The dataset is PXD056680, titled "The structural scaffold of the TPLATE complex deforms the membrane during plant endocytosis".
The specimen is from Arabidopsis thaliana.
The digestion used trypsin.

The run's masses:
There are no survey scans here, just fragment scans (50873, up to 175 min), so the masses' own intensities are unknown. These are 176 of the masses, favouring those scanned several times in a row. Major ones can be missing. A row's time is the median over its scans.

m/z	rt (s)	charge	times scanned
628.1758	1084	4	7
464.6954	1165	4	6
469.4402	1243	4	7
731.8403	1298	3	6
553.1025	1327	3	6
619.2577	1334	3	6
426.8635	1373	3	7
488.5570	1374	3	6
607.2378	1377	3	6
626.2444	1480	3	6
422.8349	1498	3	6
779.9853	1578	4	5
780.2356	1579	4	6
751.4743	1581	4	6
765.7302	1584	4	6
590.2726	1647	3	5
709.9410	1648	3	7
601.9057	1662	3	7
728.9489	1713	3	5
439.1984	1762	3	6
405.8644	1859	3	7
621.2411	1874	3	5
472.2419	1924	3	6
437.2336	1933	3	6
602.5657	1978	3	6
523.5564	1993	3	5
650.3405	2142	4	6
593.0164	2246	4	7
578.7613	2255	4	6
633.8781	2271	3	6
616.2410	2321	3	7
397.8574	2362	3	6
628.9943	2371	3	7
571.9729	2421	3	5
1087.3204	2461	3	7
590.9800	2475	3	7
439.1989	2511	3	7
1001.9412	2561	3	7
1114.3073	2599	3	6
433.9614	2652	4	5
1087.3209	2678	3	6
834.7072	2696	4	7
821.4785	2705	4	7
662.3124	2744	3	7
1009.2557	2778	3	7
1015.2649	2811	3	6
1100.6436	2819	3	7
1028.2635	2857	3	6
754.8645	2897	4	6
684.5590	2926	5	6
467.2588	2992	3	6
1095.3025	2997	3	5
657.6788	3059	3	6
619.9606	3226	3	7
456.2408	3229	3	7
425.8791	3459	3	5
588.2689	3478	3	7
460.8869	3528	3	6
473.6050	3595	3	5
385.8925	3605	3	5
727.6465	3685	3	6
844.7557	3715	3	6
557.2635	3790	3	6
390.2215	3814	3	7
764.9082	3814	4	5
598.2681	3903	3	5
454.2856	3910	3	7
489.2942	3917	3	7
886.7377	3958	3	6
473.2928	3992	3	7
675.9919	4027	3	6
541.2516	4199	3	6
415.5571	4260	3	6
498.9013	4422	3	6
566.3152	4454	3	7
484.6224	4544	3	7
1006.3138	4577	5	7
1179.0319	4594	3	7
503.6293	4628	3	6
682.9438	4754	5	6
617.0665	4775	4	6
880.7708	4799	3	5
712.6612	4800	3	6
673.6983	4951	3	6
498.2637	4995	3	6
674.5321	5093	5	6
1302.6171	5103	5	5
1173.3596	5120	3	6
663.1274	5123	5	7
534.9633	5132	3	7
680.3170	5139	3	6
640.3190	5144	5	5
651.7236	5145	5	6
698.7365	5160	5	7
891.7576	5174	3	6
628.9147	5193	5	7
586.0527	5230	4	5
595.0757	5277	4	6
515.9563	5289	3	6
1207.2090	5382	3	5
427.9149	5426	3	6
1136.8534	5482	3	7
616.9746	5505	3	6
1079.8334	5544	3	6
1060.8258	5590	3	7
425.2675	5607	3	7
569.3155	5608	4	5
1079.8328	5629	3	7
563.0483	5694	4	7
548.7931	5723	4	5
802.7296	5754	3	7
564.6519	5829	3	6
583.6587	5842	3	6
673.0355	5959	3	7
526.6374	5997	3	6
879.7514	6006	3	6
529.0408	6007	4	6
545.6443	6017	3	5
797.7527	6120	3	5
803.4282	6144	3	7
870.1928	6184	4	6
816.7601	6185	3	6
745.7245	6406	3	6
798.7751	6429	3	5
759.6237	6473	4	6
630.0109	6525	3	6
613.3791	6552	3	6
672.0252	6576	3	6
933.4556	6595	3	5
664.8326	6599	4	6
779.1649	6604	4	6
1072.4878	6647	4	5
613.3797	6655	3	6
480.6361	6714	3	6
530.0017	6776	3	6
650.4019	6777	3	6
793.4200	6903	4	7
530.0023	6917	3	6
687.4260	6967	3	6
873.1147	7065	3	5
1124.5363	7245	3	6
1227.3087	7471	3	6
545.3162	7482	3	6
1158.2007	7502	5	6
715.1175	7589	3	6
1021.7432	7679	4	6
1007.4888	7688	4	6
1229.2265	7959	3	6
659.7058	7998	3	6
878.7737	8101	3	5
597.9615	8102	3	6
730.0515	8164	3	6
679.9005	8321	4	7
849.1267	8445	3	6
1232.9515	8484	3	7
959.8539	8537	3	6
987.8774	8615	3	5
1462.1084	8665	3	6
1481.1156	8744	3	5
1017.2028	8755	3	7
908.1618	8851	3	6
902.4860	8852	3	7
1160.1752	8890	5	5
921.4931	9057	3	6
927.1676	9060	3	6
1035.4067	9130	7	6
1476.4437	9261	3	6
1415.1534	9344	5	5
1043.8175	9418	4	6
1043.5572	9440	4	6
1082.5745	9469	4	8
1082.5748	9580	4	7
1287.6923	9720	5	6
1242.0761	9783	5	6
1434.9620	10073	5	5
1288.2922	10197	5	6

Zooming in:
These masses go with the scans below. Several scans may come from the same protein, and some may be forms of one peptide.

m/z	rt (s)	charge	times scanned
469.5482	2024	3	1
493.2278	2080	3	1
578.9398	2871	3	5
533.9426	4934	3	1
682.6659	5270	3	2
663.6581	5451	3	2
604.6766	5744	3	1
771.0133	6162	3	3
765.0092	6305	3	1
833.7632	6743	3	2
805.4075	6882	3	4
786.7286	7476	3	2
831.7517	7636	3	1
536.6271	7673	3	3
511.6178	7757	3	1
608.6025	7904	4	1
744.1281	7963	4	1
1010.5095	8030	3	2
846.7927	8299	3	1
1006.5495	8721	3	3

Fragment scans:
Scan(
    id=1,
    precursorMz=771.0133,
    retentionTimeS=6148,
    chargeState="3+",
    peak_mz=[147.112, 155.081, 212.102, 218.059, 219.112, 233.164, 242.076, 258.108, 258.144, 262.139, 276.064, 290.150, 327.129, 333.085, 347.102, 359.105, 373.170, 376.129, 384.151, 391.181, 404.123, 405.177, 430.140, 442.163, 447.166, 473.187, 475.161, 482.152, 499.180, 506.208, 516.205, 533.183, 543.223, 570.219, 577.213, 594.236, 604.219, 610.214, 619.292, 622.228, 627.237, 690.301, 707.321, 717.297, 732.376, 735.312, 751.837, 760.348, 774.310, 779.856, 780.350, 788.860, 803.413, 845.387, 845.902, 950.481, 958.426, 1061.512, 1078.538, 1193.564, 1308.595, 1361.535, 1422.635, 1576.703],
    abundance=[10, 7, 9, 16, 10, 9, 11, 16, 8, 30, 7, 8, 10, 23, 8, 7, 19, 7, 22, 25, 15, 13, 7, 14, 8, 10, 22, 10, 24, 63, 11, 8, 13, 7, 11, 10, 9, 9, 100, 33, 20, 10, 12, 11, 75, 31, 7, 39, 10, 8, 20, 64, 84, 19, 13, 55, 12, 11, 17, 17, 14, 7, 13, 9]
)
Assignment: GC(cam)DAAFIGPNDDQFAILDEDK
Probability: 99%
What each peak is: 619.29 y(5), 803.41 y(7), 732.38 y(6), 788.86 y(14)²⁺, 506.21 y(4), 950.48 y(8), 760.35 y(13)²⁺, 622.23 b(6), 735.31 b(7), 262.14 y(2), 391.18 y(3), 333.09 b(3), 475.16 b(5), 384.15 int. GPND, 780.35 y(14)-NH3²⁺, 373.17 y(3)-H2O, 1078.54 y(9), 1193.56 y(10), 258.11 int. DAA, 218.06 b(2), 404.12 b(4), 1308.60 y(11), 405.18 int. DAAF, 1422.64 y(12), 707.32 a(7), 1061.51 y(9)-NH3, 717.30 b(7)-H2O, 594.24 a(6), 219.11 int. AF, 327.13 int. PND, 473.19 int. LDED, 147.11 y(1), 1576.70 y(14), 212.10 int. PN, 604.22 b(6)-H2O, 779.86 y(14)-H2O²⁺, 447.17 a(5), 290.15 int. AAF, 347.10 int. C(cam)DA, 155.08 int. GP, 376.13 a(4), 751.84 y(13)-NH3²⁺, 276.06 int. C(cam)D, 1361.54 b(13)

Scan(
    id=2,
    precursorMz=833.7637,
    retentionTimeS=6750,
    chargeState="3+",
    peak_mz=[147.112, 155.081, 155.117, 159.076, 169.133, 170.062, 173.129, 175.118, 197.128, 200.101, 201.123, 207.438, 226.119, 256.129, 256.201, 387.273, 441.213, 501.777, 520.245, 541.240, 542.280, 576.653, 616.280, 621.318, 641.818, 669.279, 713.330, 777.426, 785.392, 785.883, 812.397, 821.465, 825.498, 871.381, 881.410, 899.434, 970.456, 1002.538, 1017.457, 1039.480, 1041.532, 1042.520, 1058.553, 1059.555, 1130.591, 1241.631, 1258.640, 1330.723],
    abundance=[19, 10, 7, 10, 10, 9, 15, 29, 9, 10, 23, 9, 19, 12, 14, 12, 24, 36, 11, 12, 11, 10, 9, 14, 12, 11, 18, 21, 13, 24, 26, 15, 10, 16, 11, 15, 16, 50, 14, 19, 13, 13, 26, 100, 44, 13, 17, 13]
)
Assignment: SAPVC(cam)GDLAVSLAQAGPQFN(deam)QVLR
Probability: 60%
Competing matches: SAPVC(cam)GDLAVSLAQAGPQFNQ(deam)VLR, probability 25%
Same sequence; the site is what is uncertain.
What each peak is, taking the likeliest candidate: 1059.56 y(9), 1002.54 y(8), 1130.59 y(10), 501.78 y(8)²⁺, 175.12 y(1), 201.12 int. SL, 777.43 y(6), 226.12 int. PQ, 1039.48 b(11)-H2O, 1258.64 y(11), 871.38 b(9), 970.46 b(10), 173.13 int. SL-CO, 621.32 y(11)-NH3²⁺, 1042.52 y(9)-NH3, 1241.63 b(13), 387.27 y(3), 256.13 b(3), 669.28 b(7)-H2O, 159.08 b(2), 155.08 int. GP, 200.10 int. AQ, 169.13 int. PV-CO, 197.13 int. PV

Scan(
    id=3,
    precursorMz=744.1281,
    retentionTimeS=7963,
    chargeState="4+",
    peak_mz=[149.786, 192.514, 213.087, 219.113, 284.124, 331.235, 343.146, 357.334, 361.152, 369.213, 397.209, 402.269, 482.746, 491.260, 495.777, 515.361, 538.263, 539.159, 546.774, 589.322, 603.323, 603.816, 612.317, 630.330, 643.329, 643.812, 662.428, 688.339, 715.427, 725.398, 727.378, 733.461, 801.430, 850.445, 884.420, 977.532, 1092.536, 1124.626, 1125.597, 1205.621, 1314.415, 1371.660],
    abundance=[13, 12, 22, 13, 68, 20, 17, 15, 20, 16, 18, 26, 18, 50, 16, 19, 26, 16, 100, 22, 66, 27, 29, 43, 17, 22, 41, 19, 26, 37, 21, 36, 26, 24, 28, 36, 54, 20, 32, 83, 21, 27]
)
Assignment: TGLAHLEQNQLPDALSC(cam)FDEAFLALAK at M+1
Probability: 90%
What each peak is: 546.77 b(10)²⁺, 1205.62 b(11), 284.12 int. PDA, 603.32 b(11)²⁺, 1092.54 b(10), 662.43 y(6), 733.46 y(7), 977.53 y(9), 884.42 y(16)²⁺, 1371.66 y(12), 402.27 y(4), 801.43 b(15)²⁺, 538.26 b(10)-NH3²⁺, 850.45 b(8), 213.09 int. PD, 331.24 y(3), 361.15 int. LSC(cam), 515.36 y(5), 397.21 int. LPDA, 482.75 b(9)²⁺, 643.33 b(12)-NH3²⁺, 343.15 int. LSC(cam)-H2O, 219.11 int. AF

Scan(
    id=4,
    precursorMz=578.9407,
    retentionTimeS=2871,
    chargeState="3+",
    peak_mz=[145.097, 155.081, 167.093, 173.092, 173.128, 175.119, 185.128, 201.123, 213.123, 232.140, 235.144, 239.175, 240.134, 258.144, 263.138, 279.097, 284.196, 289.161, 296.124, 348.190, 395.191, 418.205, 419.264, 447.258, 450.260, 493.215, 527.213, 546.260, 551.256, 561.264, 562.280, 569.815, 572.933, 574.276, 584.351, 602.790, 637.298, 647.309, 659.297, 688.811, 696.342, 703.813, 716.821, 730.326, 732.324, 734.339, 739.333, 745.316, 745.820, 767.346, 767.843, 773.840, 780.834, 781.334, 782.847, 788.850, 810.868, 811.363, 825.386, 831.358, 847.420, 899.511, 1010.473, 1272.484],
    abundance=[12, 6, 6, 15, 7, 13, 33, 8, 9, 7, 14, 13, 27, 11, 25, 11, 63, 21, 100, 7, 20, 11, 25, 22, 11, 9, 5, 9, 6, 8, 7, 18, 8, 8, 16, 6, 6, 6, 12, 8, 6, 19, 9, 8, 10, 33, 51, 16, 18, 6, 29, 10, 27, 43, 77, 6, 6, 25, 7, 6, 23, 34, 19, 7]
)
Assignment: (cam)-LSASDGHYISTQGEGR
Probability: 65%
Competing matches: LSASD(cam)GHYISTQGEGR, probability 5%
Same sequence; the site is what is uncertain.
What each peak is, taking the likeliest candidate: 782.85 y(15)²⁺, 739.33 y(14)²⁺, 781.33 b(15)²⁺ M+1, 734.34 y(7), 240.13 b(2)-H2O, 780.83 b(15)²⁺, 847.42 y(8), 1010.47 y(9), 703.81 y(13)²⁺, 175.12 y(1), 659.30 b(12)²⁺, 258.14 b(2), 418.21 y(4), 773.84 y(15)-H2O²⁺, 546.26 y(5), 572.93 parent-H2O³⁺, 574.28 y(10)²⁺, 730.33 y(14)-H2O²⁺, 232.14 y(2), 647.31 y(6), 602.79 y(11)²⁺

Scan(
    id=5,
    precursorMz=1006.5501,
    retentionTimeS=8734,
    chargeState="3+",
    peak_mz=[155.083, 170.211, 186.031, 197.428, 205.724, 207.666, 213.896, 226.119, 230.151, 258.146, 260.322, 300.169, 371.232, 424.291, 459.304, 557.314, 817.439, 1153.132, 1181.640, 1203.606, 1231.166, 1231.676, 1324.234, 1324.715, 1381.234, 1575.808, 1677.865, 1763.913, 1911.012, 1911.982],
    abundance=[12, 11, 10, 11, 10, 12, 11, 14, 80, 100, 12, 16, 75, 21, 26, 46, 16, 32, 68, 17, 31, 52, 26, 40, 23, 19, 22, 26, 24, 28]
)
Assignment: (cam)-SLLWVGPALLFSTTTAVC(cam)LLGWDGKVR
Probability: 35%
What each peak is: 258.15 b(2), 230.15 a(2), 371.23 b(3), 1181.64 y(22)²⁺, 1231.68 y(23)²⁺ M+1, 557.31 b(4), 1153.13 y(21)²⁺, 1231.17 y(23)²⁺, 1763.91 y(16), 459.30 y(4), 1324.23 y(24)²⁺, 1911.01 y(17), 1575.81 y(14), 817.44 y(7), 226.12 int. GPA, 155.08 int. GP

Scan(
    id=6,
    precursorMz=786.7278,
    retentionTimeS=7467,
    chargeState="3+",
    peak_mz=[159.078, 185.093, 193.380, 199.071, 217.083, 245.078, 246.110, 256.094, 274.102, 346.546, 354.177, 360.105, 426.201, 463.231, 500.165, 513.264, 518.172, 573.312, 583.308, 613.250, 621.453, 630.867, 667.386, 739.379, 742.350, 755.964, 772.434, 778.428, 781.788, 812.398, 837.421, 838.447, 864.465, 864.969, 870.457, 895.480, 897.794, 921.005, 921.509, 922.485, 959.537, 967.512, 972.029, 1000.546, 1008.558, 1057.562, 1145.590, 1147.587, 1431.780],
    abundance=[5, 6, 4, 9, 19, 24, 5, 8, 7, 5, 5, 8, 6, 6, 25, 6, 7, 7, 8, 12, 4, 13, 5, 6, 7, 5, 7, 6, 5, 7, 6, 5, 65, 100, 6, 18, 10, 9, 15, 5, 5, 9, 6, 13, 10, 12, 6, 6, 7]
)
Assignment: N(deam)EDGTIPSIVADHIGVYLGC(cam)VK
Probability: 90%
What each peak is: 864.97 y(16)²⁺ M+1, 864.47 y(16)²⁺, 500.17 b(5)-H2O, 245.08 b(2), 217.08 a(2), 895.48 y(8), 921.51 y(17)²⁺ M+1, 613.25 b(6)-H2O, 1057.56 y(20)²⁺, 1008.56 y(9), 921.01 y(17)²⁺, 360.11 b(3), 583.31 int. PSIVAD, 256.09 int. DGT-H2O, 518.17 b(5), 274.10 int. DGT, 573.31 y(10)²⁺, 185.09 int. PS, 739.38 y(6), 463.23 y(4), 838.45 y(7), 159.08 int. GT

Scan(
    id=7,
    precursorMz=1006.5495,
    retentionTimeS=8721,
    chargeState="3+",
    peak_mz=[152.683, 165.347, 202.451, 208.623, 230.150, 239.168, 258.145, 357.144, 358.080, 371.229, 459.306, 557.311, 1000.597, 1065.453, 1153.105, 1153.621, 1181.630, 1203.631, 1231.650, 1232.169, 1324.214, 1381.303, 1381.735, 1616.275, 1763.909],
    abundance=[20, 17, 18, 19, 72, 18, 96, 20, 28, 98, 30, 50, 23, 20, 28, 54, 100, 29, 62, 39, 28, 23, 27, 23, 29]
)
Assignment: (cam)-SLLWVGPALLFSTTTAVC(cam)LLGWDGKVR
Probability: 35%
What each peak is: 1181.63 y(22)²⁺, 371.23 b(3), 258.15 b(2), 230.15 a(2), 557.31 b(4), 459.31 y(4), 1203.63 y(10), 1763.91 y(16), 1153.11 y(21)²⁺, 1324.21 y(24)²⁺

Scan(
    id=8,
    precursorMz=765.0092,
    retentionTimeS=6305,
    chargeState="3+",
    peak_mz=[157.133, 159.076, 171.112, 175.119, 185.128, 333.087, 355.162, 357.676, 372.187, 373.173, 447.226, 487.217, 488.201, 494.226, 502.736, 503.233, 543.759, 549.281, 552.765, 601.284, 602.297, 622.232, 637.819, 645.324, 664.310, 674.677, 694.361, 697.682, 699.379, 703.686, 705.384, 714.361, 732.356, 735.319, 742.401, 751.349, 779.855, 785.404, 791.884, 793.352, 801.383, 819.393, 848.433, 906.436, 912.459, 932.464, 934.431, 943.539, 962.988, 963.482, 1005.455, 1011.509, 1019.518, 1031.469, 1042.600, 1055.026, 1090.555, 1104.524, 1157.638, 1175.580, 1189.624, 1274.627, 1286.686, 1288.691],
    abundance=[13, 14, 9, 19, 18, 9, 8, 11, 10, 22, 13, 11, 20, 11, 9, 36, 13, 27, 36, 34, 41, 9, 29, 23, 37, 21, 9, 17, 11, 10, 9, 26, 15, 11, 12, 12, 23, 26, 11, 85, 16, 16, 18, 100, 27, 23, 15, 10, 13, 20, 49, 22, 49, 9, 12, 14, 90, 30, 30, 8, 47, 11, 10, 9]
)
Against scan 1, the neutral mass is about 18.01 Da lighter. Recurring here: that scan's b(3), b(6) and b(7). Shifted by that mass: scan 1's y(3) to 373.17, y(4) to 488.20, y(5) to 601.28, y(6) to 714.36, y(7) to 785.40.
Assignment: GC(cam)DAAFIGPNDDQFAILDED(-h2o)K
Probability: 65%
Competing matches: GC(cam)DAAFIGPNDDQFAILDE(-h2o)DK, probability 20%
Same sequence; the site is what is uncertain.
What each peak is, taking the likeliest candidate: 601.28 y(5), 785.40 y(7), 714.36 y(6), 932.46 y(8), 779.86 y(14)²⁺, 373.17 y(3), 488.20 y(4), 751.35 y(13)²⁺, 735.32 b(7), 622.23 b(6), 333.09 b(3), 355.16 y(3)-H2O, 1175.58 y(10)

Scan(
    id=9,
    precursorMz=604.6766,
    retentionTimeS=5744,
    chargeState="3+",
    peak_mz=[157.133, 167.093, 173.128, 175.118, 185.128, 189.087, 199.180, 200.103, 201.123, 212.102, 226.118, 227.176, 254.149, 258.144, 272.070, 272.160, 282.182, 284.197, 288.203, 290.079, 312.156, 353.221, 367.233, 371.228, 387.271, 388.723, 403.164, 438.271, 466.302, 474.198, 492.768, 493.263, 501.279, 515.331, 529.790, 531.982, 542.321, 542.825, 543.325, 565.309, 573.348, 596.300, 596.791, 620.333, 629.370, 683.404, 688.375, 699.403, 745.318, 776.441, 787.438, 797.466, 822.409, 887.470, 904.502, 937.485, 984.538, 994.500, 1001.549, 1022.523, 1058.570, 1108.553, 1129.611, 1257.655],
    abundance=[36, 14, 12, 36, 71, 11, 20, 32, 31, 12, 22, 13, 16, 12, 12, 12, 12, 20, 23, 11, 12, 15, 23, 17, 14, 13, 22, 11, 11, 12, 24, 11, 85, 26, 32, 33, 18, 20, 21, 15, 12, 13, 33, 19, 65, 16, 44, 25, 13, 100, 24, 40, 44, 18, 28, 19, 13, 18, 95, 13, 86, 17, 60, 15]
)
Assignment: LAVSLAQAGPQFNQVLR
Probability: 99%
What each peak is: 776.44 y(6), 1001.55 y(8), 1058.57 y(9), 501.28 y(8)²⁺, 185.13 b(2), 629.37 y(5), 1129.61 y(10), 175.12 y(1), 157.13 a(2), 200.10 int. AQ, 529.79 y(9)²⁺, 201.12 int. SL, 904.50 y(7), 515.33 y(4), 492.77 y(8)-NH3²⁺, 288.20 y(2), 226.12 int. PQ, 284.20 b(3), 887.47 y(7)-NH3, 371.23 b(4), 254.15 int. SLA-H2O, 683.40 b(7), 565.31 y(10)²⁺, 1257.66 y(11), 353.22 b(4)-H2O, 387.27 y(3), 388.72 y(6)²⁺, 258.14 int. AVS, 272.16 int. SLA, 173.13 int. SL-CO, 466.30 b(5)-H2O

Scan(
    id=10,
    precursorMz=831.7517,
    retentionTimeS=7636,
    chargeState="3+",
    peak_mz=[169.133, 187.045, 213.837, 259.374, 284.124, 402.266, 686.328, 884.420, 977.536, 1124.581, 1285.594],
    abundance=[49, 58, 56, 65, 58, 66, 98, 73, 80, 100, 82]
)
Assignment: LEQNQLPDALSC(cam)FDEAFLALAK
Probability: 60%
What each peak is: 1124.58 y(10), 686.33 y(12)²⁺, 884.42 y(16)²⁺, 402.27 y(4)

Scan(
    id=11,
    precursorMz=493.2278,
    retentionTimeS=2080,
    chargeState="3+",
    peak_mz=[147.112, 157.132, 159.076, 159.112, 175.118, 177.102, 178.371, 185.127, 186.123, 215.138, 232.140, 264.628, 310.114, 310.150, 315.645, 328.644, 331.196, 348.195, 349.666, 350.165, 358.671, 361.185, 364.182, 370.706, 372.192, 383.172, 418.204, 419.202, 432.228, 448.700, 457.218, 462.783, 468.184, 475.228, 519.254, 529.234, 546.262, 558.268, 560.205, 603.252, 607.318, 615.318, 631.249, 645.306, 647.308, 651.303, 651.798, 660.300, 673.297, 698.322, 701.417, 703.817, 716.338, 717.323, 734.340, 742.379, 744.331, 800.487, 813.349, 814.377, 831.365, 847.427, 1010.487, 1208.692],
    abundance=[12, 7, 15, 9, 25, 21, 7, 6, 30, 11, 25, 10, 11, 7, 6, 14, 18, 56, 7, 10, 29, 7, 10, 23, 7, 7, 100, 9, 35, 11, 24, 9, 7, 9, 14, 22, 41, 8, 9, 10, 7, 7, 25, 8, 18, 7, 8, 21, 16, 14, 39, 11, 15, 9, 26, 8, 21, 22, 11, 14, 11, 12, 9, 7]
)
Assignment: ASDGHYISTQGEGR
Probability: 99%
What each peak is: 418.20 y(4), 546.26 y(5), 358.67 y(7)-H2O²⁺, 734.34 y(7), 631.25 b(6), 175.12 y(1), 232.14 y(2), 529.23 y(5)-NH3, 660.30 y(12)²⁺, 744.33 b(7), 647.31 y(6), 159.08 b(2), 716.34 y(7)-H2O, 847.43 y(8), 831.37 b(8), 813.35 b(8)-H2O, 310.11 int. DGH, 703.82 y(13)²⁺, 603.25 a(6), 264.63 y(5)-H2O²⁺, 1010.49 y(9), 717.32 y(7)-NH3, 651.80 y(12)-H2O²⁺ M+1, 651.30 y(12)-H2O²⁺, 468.18 b(5), 361.19 y(3), 315.65 y(6)-NH3²⁺

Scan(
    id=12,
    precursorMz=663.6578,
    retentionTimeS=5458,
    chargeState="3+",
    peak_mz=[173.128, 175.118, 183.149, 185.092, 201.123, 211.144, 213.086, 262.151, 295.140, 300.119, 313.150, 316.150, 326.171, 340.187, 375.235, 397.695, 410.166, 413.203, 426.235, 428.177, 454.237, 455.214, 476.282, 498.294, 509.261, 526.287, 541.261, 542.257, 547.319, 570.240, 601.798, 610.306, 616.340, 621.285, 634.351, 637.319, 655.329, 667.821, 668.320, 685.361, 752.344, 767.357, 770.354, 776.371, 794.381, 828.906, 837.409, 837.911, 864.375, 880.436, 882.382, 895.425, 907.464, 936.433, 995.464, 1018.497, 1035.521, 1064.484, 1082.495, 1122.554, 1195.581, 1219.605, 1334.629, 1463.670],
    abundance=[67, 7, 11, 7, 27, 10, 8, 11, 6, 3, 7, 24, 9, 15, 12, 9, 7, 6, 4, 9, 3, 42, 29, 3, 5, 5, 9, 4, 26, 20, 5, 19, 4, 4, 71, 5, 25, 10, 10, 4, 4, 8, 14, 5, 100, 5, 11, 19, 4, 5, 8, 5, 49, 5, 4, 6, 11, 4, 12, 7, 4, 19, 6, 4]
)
Assignment: SIDPLEDPSQLC(cam)SATLSR
Probability: 99%
What each peak is: 794.38 y(7), 634.35 y(6), 173.13 a(2), 907.46 y(8), 455.21 int. DPLE, 476.28 y(4), 201.12 b(2), 547.32 y(5), 655.33 b(6), 316.15 b(3), 1219.61 y(11), 610.31 y(11)²⁺, 837.91 y(15)²⁺ M+1, 340.19 int. PLE, 770.35 b(7), 1082.50 b(10), 375.24 y(3), 183.15 int. PL-CO, 1035.52 y(9), 262.15 y(2), 837.41 y(15)²⁺, 668.32 y(12)²⁺ M+1, 211.14 int. PL, 667.82 y(12)²⁺, 326.17 int. IDP, 397.70 y(7)²⁺, 428.18 int. DPSQ, 213.09 int. DP, 185.09 int. PS, 1122.55 y(10), 313.15 int. PSQ, 175.12 y(1), 1334.63 y(12), 413.20 b(4), 1018.50 y(9)-NH3, 295.14 int. PSQ-H2O, 601.80 y(11)-NH3²⁺, 526.29 b(5), 509.26 y(9)-H2O²⁺, 776.37 y(7)-H2O, 637.32 b(6)-H2O, 936.43 b(9)-H2O, 426.24 int. PSQL, 1064.48 b(10)-H2O, 1463.67 y(13), 752.34 b(7)-H2O, 1195.58 b(11), 616.34 y(6)-H2O, 498.29 a(5), 300.12 int. DPS, 454.24 y(8)²⁺

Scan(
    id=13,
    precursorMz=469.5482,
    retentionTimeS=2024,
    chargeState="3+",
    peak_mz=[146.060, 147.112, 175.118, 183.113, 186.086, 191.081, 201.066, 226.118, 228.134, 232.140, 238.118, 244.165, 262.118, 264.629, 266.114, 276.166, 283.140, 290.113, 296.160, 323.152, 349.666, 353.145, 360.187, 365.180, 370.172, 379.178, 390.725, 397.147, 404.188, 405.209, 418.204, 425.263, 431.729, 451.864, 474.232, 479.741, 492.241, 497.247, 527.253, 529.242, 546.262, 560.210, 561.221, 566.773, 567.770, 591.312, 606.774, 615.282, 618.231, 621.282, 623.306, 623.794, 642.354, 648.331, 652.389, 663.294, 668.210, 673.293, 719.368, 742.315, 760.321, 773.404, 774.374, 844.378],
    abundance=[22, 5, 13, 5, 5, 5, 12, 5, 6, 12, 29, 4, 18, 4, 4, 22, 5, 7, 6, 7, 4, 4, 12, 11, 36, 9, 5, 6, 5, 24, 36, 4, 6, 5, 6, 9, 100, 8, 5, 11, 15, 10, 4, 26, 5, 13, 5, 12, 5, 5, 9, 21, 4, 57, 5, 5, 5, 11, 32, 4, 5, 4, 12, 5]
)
Compared with scan 11, this peptide measures about 71.04 Da lighter. Recurring here: scan 11's y(1), y(2), y(4) and y(5). Shifted by that mass: that scan's b(5) to 397.15 (b(4) here), b(6) to 560.21 (b(5) here), b(7) to 673.29 (b(6) here), b(8) to 760.32 (b(7) here).
Assignment: SDGHYISTQGEGR
Probability: 99%
What each peak is: 418.20 y(4), 546.26 y(5), 175.12 y(1), 232.14 y(2), 673.29 b(6), 560.21 b(5), 397.15 b(4), 760.32 b(7), 264.63 y(5)-H2O²⁺, 742.32 b(7)-H2O

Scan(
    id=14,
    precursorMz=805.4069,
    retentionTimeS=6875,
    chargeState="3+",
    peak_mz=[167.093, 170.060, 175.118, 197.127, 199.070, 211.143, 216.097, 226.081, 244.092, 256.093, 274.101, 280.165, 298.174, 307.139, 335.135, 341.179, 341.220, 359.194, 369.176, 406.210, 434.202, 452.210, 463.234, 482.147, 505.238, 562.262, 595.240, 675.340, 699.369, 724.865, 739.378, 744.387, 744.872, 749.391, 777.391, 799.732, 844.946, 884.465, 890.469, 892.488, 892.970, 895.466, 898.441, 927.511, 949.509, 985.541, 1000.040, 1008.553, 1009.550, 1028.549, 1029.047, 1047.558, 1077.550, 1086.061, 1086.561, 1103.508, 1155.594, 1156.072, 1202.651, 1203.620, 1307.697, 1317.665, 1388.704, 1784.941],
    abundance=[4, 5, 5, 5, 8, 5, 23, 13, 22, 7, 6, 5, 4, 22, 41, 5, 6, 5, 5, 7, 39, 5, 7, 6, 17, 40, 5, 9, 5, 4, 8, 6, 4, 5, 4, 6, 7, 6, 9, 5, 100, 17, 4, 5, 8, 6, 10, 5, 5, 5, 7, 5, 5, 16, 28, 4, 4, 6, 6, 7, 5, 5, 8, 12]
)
Compared with scan 6, this peptide measures about 56.04 Da heavier. Shared peaks include scan 6's y(4), y(6), y(8) and y(9).
Assignment: NEDGTIPSIVADH(cam)IGVYLGC(cam)VK
Probability: 85%
What each peak is: 892.97 y(16)²⁺, 1086.56 y(20)²⁺ M+1, 216.10 a(2), 244.09 b(2), 895.47 y(8), 1086.06 y(20)²⁺, 226.08 b(2)-H2O, 1784.94 y(16), 1000.04 y(18)²⁺, 949.51 y(17)²⁺, 739.38 y(6), 1388.70 y(12), 1029.05 y(19)²⁺ M+1, 256.09 int. DGT-H2O, 463.23 y(4), 406.21 y(3), 274.10 int. DGT, 884.47 y(16)-NH3²⁺, 744.39 y(13)²⁺, 799.73 parent-NH3³⁺, 1202.65 y(10), 1077.55 y(20)-NH3²⁺, 1028.55 y(19)²⁺, 1009.55 y(9) M+1, 211.14 int. IP, 1008.55 y(9), 1317.67 y(11), 280.17 int. IPS-H2O, 298.17 int. IPS

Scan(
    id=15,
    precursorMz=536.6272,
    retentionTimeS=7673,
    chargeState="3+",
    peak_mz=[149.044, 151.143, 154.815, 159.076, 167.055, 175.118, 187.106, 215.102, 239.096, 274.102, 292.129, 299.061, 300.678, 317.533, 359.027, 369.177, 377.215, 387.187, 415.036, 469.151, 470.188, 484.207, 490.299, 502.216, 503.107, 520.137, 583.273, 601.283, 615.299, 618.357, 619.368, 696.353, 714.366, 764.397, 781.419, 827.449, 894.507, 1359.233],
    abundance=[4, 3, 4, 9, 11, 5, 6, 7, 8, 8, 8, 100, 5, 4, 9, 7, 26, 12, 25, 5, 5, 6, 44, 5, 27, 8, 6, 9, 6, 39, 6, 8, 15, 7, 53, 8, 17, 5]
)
Assignment: VDLSE(cam)ILYQITTR
Probability: 55%
Competing matches: (cam)-VDLSEILYQITTR, probability 10%
Same sequence; the site is what is uncertain.
What each peak is, taking the likeliest candidate: 781.42 y(6), 490.30 y(4), 618.36 y(5), 377.22 y(3), 894.51 y(7), 714.37 b(6), 387.19 int. LSE(cam), 601.28 b(5), 274.10 int. SE(cam), 292.13 int. YQ, 696.35 b(6)-H2O, 827.45 b(7), 369.18 int. LSE(cam)-H2O, 764.40 y(6)-NH3, 215.10 b(2), 187.11 a(2), 583.27 b(5)-H2O, 300.68 y(5)-H2O²⁺, 502.22 int. DLSE(cam), 175.12 y(1)

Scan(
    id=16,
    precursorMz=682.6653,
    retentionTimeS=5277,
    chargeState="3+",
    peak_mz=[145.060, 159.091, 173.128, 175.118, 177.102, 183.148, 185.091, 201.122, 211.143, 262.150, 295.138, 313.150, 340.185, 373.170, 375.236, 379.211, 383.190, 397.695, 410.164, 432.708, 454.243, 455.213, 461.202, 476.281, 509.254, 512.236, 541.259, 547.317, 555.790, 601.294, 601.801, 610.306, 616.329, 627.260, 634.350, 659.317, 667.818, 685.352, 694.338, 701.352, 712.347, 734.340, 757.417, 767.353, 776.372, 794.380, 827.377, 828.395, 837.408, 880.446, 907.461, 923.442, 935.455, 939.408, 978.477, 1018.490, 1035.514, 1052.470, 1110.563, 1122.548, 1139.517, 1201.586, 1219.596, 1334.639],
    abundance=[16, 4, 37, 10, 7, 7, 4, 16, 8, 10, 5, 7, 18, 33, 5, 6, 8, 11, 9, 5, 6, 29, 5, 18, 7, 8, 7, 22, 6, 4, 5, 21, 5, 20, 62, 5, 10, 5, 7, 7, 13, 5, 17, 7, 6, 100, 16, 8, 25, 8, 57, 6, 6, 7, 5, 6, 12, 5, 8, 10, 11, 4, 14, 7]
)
Relative to scan 12, the neutral mass is about 57.02 Da heavier. Recurring here: that scan's y(8), y(9), y(10), y(11), y(11)²⁺, y(12), y(12)²⁺ and y(15)²⁺. Moved by the same mass: that scan's b(3) to 373.17, b(6) to 712.35, b(7) to 827.38, b(10) to 1139.52.
Assignment: SID(cam)PLEDPSQLC(cam)SATLSR
Probability: 75%
Competing matches: (cam)-SIDPLEDPSQLC(cam)SATLSR, probability 15%
Same sequence; the site is what is uncertain.
What each peak is, taking the likeliest candidate: 794.38 y(7), 634.35 y(6), 907.46 y(8), 173.13 a(2), 373.17 b(3), 455.21 int. PLED, 837.41 y(15)²⁺, 547.32 y(5), 610.31 y(11)²⁺, 340.19 int. PLE, 476.28 y(4), 201.12 b(2), 827.38 b(7), 1219.60 y(11), 712.35 b(6), 1035.51 y(9), 397.70 y(7)²⁺, 1139.52 b(10), 667.82 y(12)²⁺, 1122.55 y(10), 262.15 y(2), 175.12 y(1), 828.40 y(15)-H2O²⁺, 512.24 int. D(cam)PLE, 383.19 int. ID(cam)P, 211.14 int. PL, 1334.64 y(12), 183.15 int. PL-CO, 509.25 y(9)-H2O²⁺, 694.34 b(6)-H2O, 313.15 int. PSQ, 776.37 y(7)-H2O, 1018.49 y(9)-NH3, 923.44 y(16)²⁺, 375.24 y(3), 601.80 y(11)-NH3²⁺, 295.14 int. PSQ-H2O, 601.29 y(11)-H2O²⁺, 185.09 int. PS, 1201.59 y(11)-H2O

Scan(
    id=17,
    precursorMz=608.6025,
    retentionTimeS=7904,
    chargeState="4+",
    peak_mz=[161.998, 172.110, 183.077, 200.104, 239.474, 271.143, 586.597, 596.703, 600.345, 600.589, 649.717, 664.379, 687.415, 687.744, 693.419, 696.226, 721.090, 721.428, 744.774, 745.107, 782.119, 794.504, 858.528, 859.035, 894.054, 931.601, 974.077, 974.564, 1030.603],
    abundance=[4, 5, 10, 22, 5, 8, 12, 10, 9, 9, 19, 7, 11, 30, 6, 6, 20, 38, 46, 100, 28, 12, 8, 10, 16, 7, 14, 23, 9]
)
Assignment: AQATIC(cam)AQYKIAVTLLREILR
Probability: 90%
What each peak is: 745.11 y(19)³⁺ M+1, 744.77 y(19)³⁺, 721.43 y(18)³⁺ M+1, 200.10 b(2), 721.09 y(18)³⁺, 649.72 y(16)³⁺, 894.05 y(15)²⁺, 974.08 y(16)²⁺, 794.50 y(13)²⁺, 687.42 y(17)³⁺, 859.04 y(14)²⁺ M+1, 183.08 b(2)-NH3, 1030.60 y(17)²⁺, 858.53 y(14)²⁺, 271.14 b(3), 172.11 a(2)

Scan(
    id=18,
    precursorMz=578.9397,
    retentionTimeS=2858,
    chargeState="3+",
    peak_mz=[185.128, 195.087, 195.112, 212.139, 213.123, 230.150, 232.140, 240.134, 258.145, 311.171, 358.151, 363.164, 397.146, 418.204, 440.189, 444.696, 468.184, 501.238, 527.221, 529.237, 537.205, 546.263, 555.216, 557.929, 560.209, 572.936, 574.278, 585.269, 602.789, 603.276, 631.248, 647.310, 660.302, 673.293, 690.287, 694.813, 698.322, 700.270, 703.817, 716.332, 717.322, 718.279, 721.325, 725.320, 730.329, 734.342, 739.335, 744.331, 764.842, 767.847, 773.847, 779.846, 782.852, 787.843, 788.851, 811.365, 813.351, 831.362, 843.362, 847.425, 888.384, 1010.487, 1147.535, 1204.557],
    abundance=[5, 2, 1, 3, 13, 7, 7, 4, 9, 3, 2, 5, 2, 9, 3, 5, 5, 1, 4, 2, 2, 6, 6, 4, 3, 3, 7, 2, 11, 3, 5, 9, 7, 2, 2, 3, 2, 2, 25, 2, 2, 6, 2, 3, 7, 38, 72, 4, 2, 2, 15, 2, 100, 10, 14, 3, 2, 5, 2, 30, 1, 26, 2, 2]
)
Relative to scan 11, the neutral mass is about 257.14 Da heavier. Shared peaks include that scan's y(4), y(5), y(6), y(7), y(8), y(9), y(12)²⁺ and y(13)²⁺. Shifted by that mass: that scan's b(5) to 725.32 (b(7) here), b(6) to 888.38 (b(8) here).
Assignment: (cam)-LSASDGHYISTQGEGR
Probability: 60%
What each peak is: 782.85 y(15)²⁺, 739.34 y(14)²⁺, 734.34 y(7), 847.43 y(8), 1010.49 y(9), 703.82 y(13)²⁺, 773.85 y(15)-H2O²⁺, 602.79 y(11)²⁺, 258.15 b(2), 647.31 y(6), 418.20 y(4), 574.28 y(10)²⁺, 730.33 y(14)-H2O²⁺, 660.30 y(12)²⁺, 230.15 a(2), 232.14 y(2), 546.26 y(5), 444.70 b(8)²⁺, 363.16 b(7)²⁺, 240.13 b(2)-H2O, 311.17 b(3)-H2O, 725.32 b(7), 694.81 y(13)-H2O²⁺, 572.94 parent-H2O³⁺, 716.33 y(7)-H2O, 397.15 int. SDGH, 195.09 int. GH, 358.15 int. GHY, 529.24 y(5)-NH3, 717.32 y(7)-NH3, 888.38 b(8), 501.24 b(9)²⁺

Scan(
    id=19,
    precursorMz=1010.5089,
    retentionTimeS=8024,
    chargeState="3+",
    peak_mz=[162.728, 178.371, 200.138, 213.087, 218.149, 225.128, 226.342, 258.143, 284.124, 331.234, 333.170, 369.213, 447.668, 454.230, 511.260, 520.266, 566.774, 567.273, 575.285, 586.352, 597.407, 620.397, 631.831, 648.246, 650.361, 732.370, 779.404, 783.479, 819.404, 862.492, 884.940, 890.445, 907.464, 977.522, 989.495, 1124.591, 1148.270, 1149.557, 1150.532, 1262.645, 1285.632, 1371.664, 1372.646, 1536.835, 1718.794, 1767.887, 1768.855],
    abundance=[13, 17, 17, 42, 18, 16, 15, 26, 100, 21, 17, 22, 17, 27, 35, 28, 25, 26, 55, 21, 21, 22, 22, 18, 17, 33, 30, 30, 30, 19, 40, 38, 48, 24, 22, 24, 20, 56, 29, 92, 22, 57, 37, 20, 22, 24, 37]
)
Assignment: TGLAH(cam)LEQNQLPDALSC(cam)FDEAFLALAK
Probability: 25%
Competing matches: (cam)-TGLAHLEQNQLPDALSC(cam)FDEAFLALAK, probability 10%
Same sequence; the site is what is uncertain.
What each peak is, taking the likeliest candidate: 284.12 int. PDA, 1262.65 b(11), 1371.66 y(12), 1149.56 b(10), 575.29 b(10)²⁺, 907.46 b(8), 213.09 int. PD, 890.45 b(8)-NH3, 511.26 b(9)²⁺, 779.40 b(7), 454.23 b(8)²⁺, 567.27 b(10)-NH3²⁺ M+1, 566.77 b(10)-NH3²⁺, 1767.89 y(16), 1124.59 y(10), 977.52 y(9), 631.83 b(11)²⁺, 331.23 y(3), 862.49 y(8), 218.15 y(2), 200.14 y(2)-H2O, 650.36 b(6)

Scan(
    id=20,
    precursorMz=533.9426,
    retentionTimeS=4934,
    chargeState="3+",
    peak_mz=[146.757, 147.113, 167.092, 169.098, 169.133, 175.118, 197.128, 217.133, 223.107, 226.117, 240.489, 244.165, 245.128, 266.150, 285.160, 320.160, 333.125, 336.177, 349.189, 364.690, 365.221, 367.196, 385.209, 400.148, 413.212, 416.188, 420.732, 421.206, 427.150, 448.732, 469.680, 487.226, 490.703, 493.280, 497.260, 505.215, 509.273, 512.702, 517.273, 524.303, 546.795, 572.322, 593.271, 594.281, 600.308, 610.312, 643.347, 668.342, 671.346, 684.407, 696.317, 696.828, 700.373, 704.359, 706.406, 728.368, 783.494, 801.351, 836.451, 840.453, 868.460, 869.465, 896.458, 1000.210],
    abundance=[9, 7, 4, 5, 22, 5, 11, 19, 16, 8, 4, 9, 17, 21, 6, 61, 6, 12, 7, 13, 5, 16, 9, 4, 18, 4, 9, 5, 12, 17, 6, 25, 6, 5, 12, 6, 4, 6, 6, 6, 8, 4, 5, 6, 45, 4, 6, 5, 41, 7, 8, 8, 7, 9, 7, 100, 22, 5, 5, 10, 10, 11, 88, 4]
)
Assignment: (cam)-RSDALAGPAPVSTPFG
Probability: 55%
Competing matches: RSD(cam)ALAGPAPVSTPFG, probability 10%
Same sequence; the site is what is uncertain.
What each peak is, taking the likeliest candidate: 728.37 b(7), 896.46 b(9), 320.16 y(3), 600.31 b(5), 671.35 b(6), 487.23 b(4), 169.13 int. PV-CO, 266.15 int. PAP, 217.13 int. PF-CO, 413.21 b(8)²⁺, 448.73 b(9)²⁺, 245.13 int. PF, 223.11 y(2), 364.69 b(7)²⁺, 497.26 b(10)²⁺, 336.18 b(6)²⁺, 197.13 int. PV, 868.46 a(9), 704.36 y(7), 385.21 int. PVST, 226.12 int. AGP, 546.80 b(11)²⁺, 700.37 a(7), 643.35 a(6), 365.22 int. PAPV, 169.10 int. PA, 421.21 y(4), 416.19 b(3)

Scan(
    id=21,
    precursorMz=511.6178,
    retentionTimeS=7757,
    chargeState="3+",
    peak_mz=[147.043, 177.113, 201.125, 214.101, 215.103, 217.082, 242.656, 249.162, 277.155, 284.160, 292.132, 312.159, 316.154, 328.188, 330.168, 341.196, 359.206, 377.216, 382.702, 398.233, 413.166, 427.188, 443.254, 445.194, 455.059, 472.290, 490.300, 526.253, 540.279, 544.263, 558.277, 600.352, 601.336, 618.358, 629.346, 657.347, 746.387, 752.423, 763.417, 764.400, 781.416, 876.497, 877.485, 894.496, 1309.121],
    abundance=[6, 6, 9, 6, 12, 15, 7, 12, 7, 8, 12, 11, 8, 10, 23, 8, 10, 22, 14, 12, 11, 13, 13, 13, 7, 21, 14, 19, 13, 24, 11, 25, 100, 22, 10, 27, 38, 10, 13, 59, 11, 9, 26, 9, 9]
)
Assignment: no peptide assigned

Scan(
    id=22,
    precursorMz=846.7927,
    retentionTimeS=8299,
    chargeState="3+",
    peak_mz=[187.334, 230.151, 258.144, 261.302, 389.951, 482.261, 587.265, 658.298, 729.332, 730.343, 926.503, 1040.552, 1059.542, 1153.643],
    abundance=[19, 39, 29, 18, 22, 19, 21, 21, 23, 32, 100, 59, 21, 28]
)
Assignment: (cam)-SLEEAAAPLVSFLLNPNAVQELR
Probability: 35%
What each peak is: 926.50 y(8), 1040.55 y(9), 230.15 a(2), 258.14 b(2), 1153.64 y(10), 729.33 b(7), 658.30 b(6), 587.27 b(5)

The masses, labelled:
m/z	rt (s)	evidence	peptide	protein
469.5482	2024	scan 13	SDGHYISTQGEGR	Transducin/WD40 repeat-like superfamily protein (A0A654FHP1)
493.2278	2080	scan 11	ASDGHYISTQGEGR	Transducin/WD40 repeat-like superfamily protein (A0A654FHP1)
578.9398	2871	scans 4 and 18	(cam)-LSASDGHYISTQGEGR (uncertain)	Transducin/WD40 repeat-like superfamily protein (A0A654FHP1), if the peptide is right
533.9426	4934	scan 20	(cam)-RSDALAGPAPVSTPFG (uncertain)	Transducin/WD40 repeat-like superfamily protein (A0A654FHP1), if the peptide is right
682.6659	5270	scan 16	SID(cam)PLEDPSQLC(cam)SATLSR (site uncertain)	Transducin/WD40 repeat-like superfamily protein (A0A654FHP1)
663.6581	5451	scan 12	SIDPLEDPSQLC(cam)SATLSR	Transducin/WD40 repeat-like superfamily protein (A0A654FHP1)
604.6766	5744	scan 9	LAVSLAQAGPQFNQVLR	Transducin/WD40 repeat-like superfamily protein (A0A654FHP1)
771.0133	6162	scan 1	GC(cam)DAAFIGPNDDQFAILDEDK	Transducin/WD40 repeat-like superfamily protein (A0A654FHP1)
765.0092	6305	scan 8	GC(cam)DAAFIGPNDDQFAILDED(-h2o)K (site uncertain)	Transducin/WD40 repeat-like superfamily protein (A0A654FHP1)
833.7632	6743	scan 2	SAPVC(cam)GDLAVSLAQAGPQFN(deam)QVLR (site uncertain)	Transducin/WD40 repeat-like superfamily protein (A0A654FHP1)
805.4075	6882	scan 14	NEDGTIPSIVADH(cam)IGVYLGC(cam)VK	Transducin/WD40 repeat-like superfamily protein (A0A654FHP1)
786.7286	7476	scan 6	N(deam)EDGTIPSIVADHIGVYLGC(cam)VK	Transducin/WD40 repeat-like superfamily protein (A0A654FHP1)
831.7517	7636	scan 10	LEQNQLPDALSC(cam)FDEAFLALAK (uncertain)	Transducin/WD40 repeat-like superfamily protein (A0A654FHP1), if the peptide is right
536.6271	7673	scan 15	VDLSE(cam)ILYQITTR (uncertain)	Transducin/WD40 repeat-like superfamily protein (A0A654FHP1), if the peptide is right
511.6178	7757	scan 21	unknown	-
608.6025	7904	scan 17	AQATIC(cam)AQYKIAVTLLREILR	Transducin/WD40 repeat-like superfamily protein (A0A654FHP1)
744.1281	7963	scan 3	TGLAHLEQNQLPDALSC(cam)FDEAFLALAK at M+1	Transducin/WD40 repeat-like superfamily protein (A0A654FHP1)
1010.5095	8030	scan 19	TGLAH(cam)LEQNQLPDALSC(cam)FDEAFLALAK (only a guess)	Transducin/WD40 repeat-like superfamily protein (A0A654FHP1), if the peptide is right
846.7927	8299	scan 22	(cam)-SLEEAAAPLVSFLLNPNAVQELR (only a guess)	TIF3E1, if the peptide is right
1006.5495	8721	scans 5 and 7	(cam)-SLLWVGPALLFSTTTAVC(cam)LLGWDGKVR (only a guess)	Transducin/WD40 repeat-like superfamily protein (A0A654FHP1), if the peptide is right

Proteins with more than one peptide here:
- Scans 1, 2, 3, 6, 8, 9, 11, 12, 13, 14, 16 and 17: 9 peptides of Transducin/WD40 repeat-like superfamily protein (AN1_LOCUS15418, A0A654FHP1). These scans cover residues 555-575, 657-670, 826-849, 1013-1034, 1374-1400, 1410-1430 and 1518-1535 of its 1584 residues. Scans 4, 5, 7, 10, 15, 18, 19 and 20 may belong here too.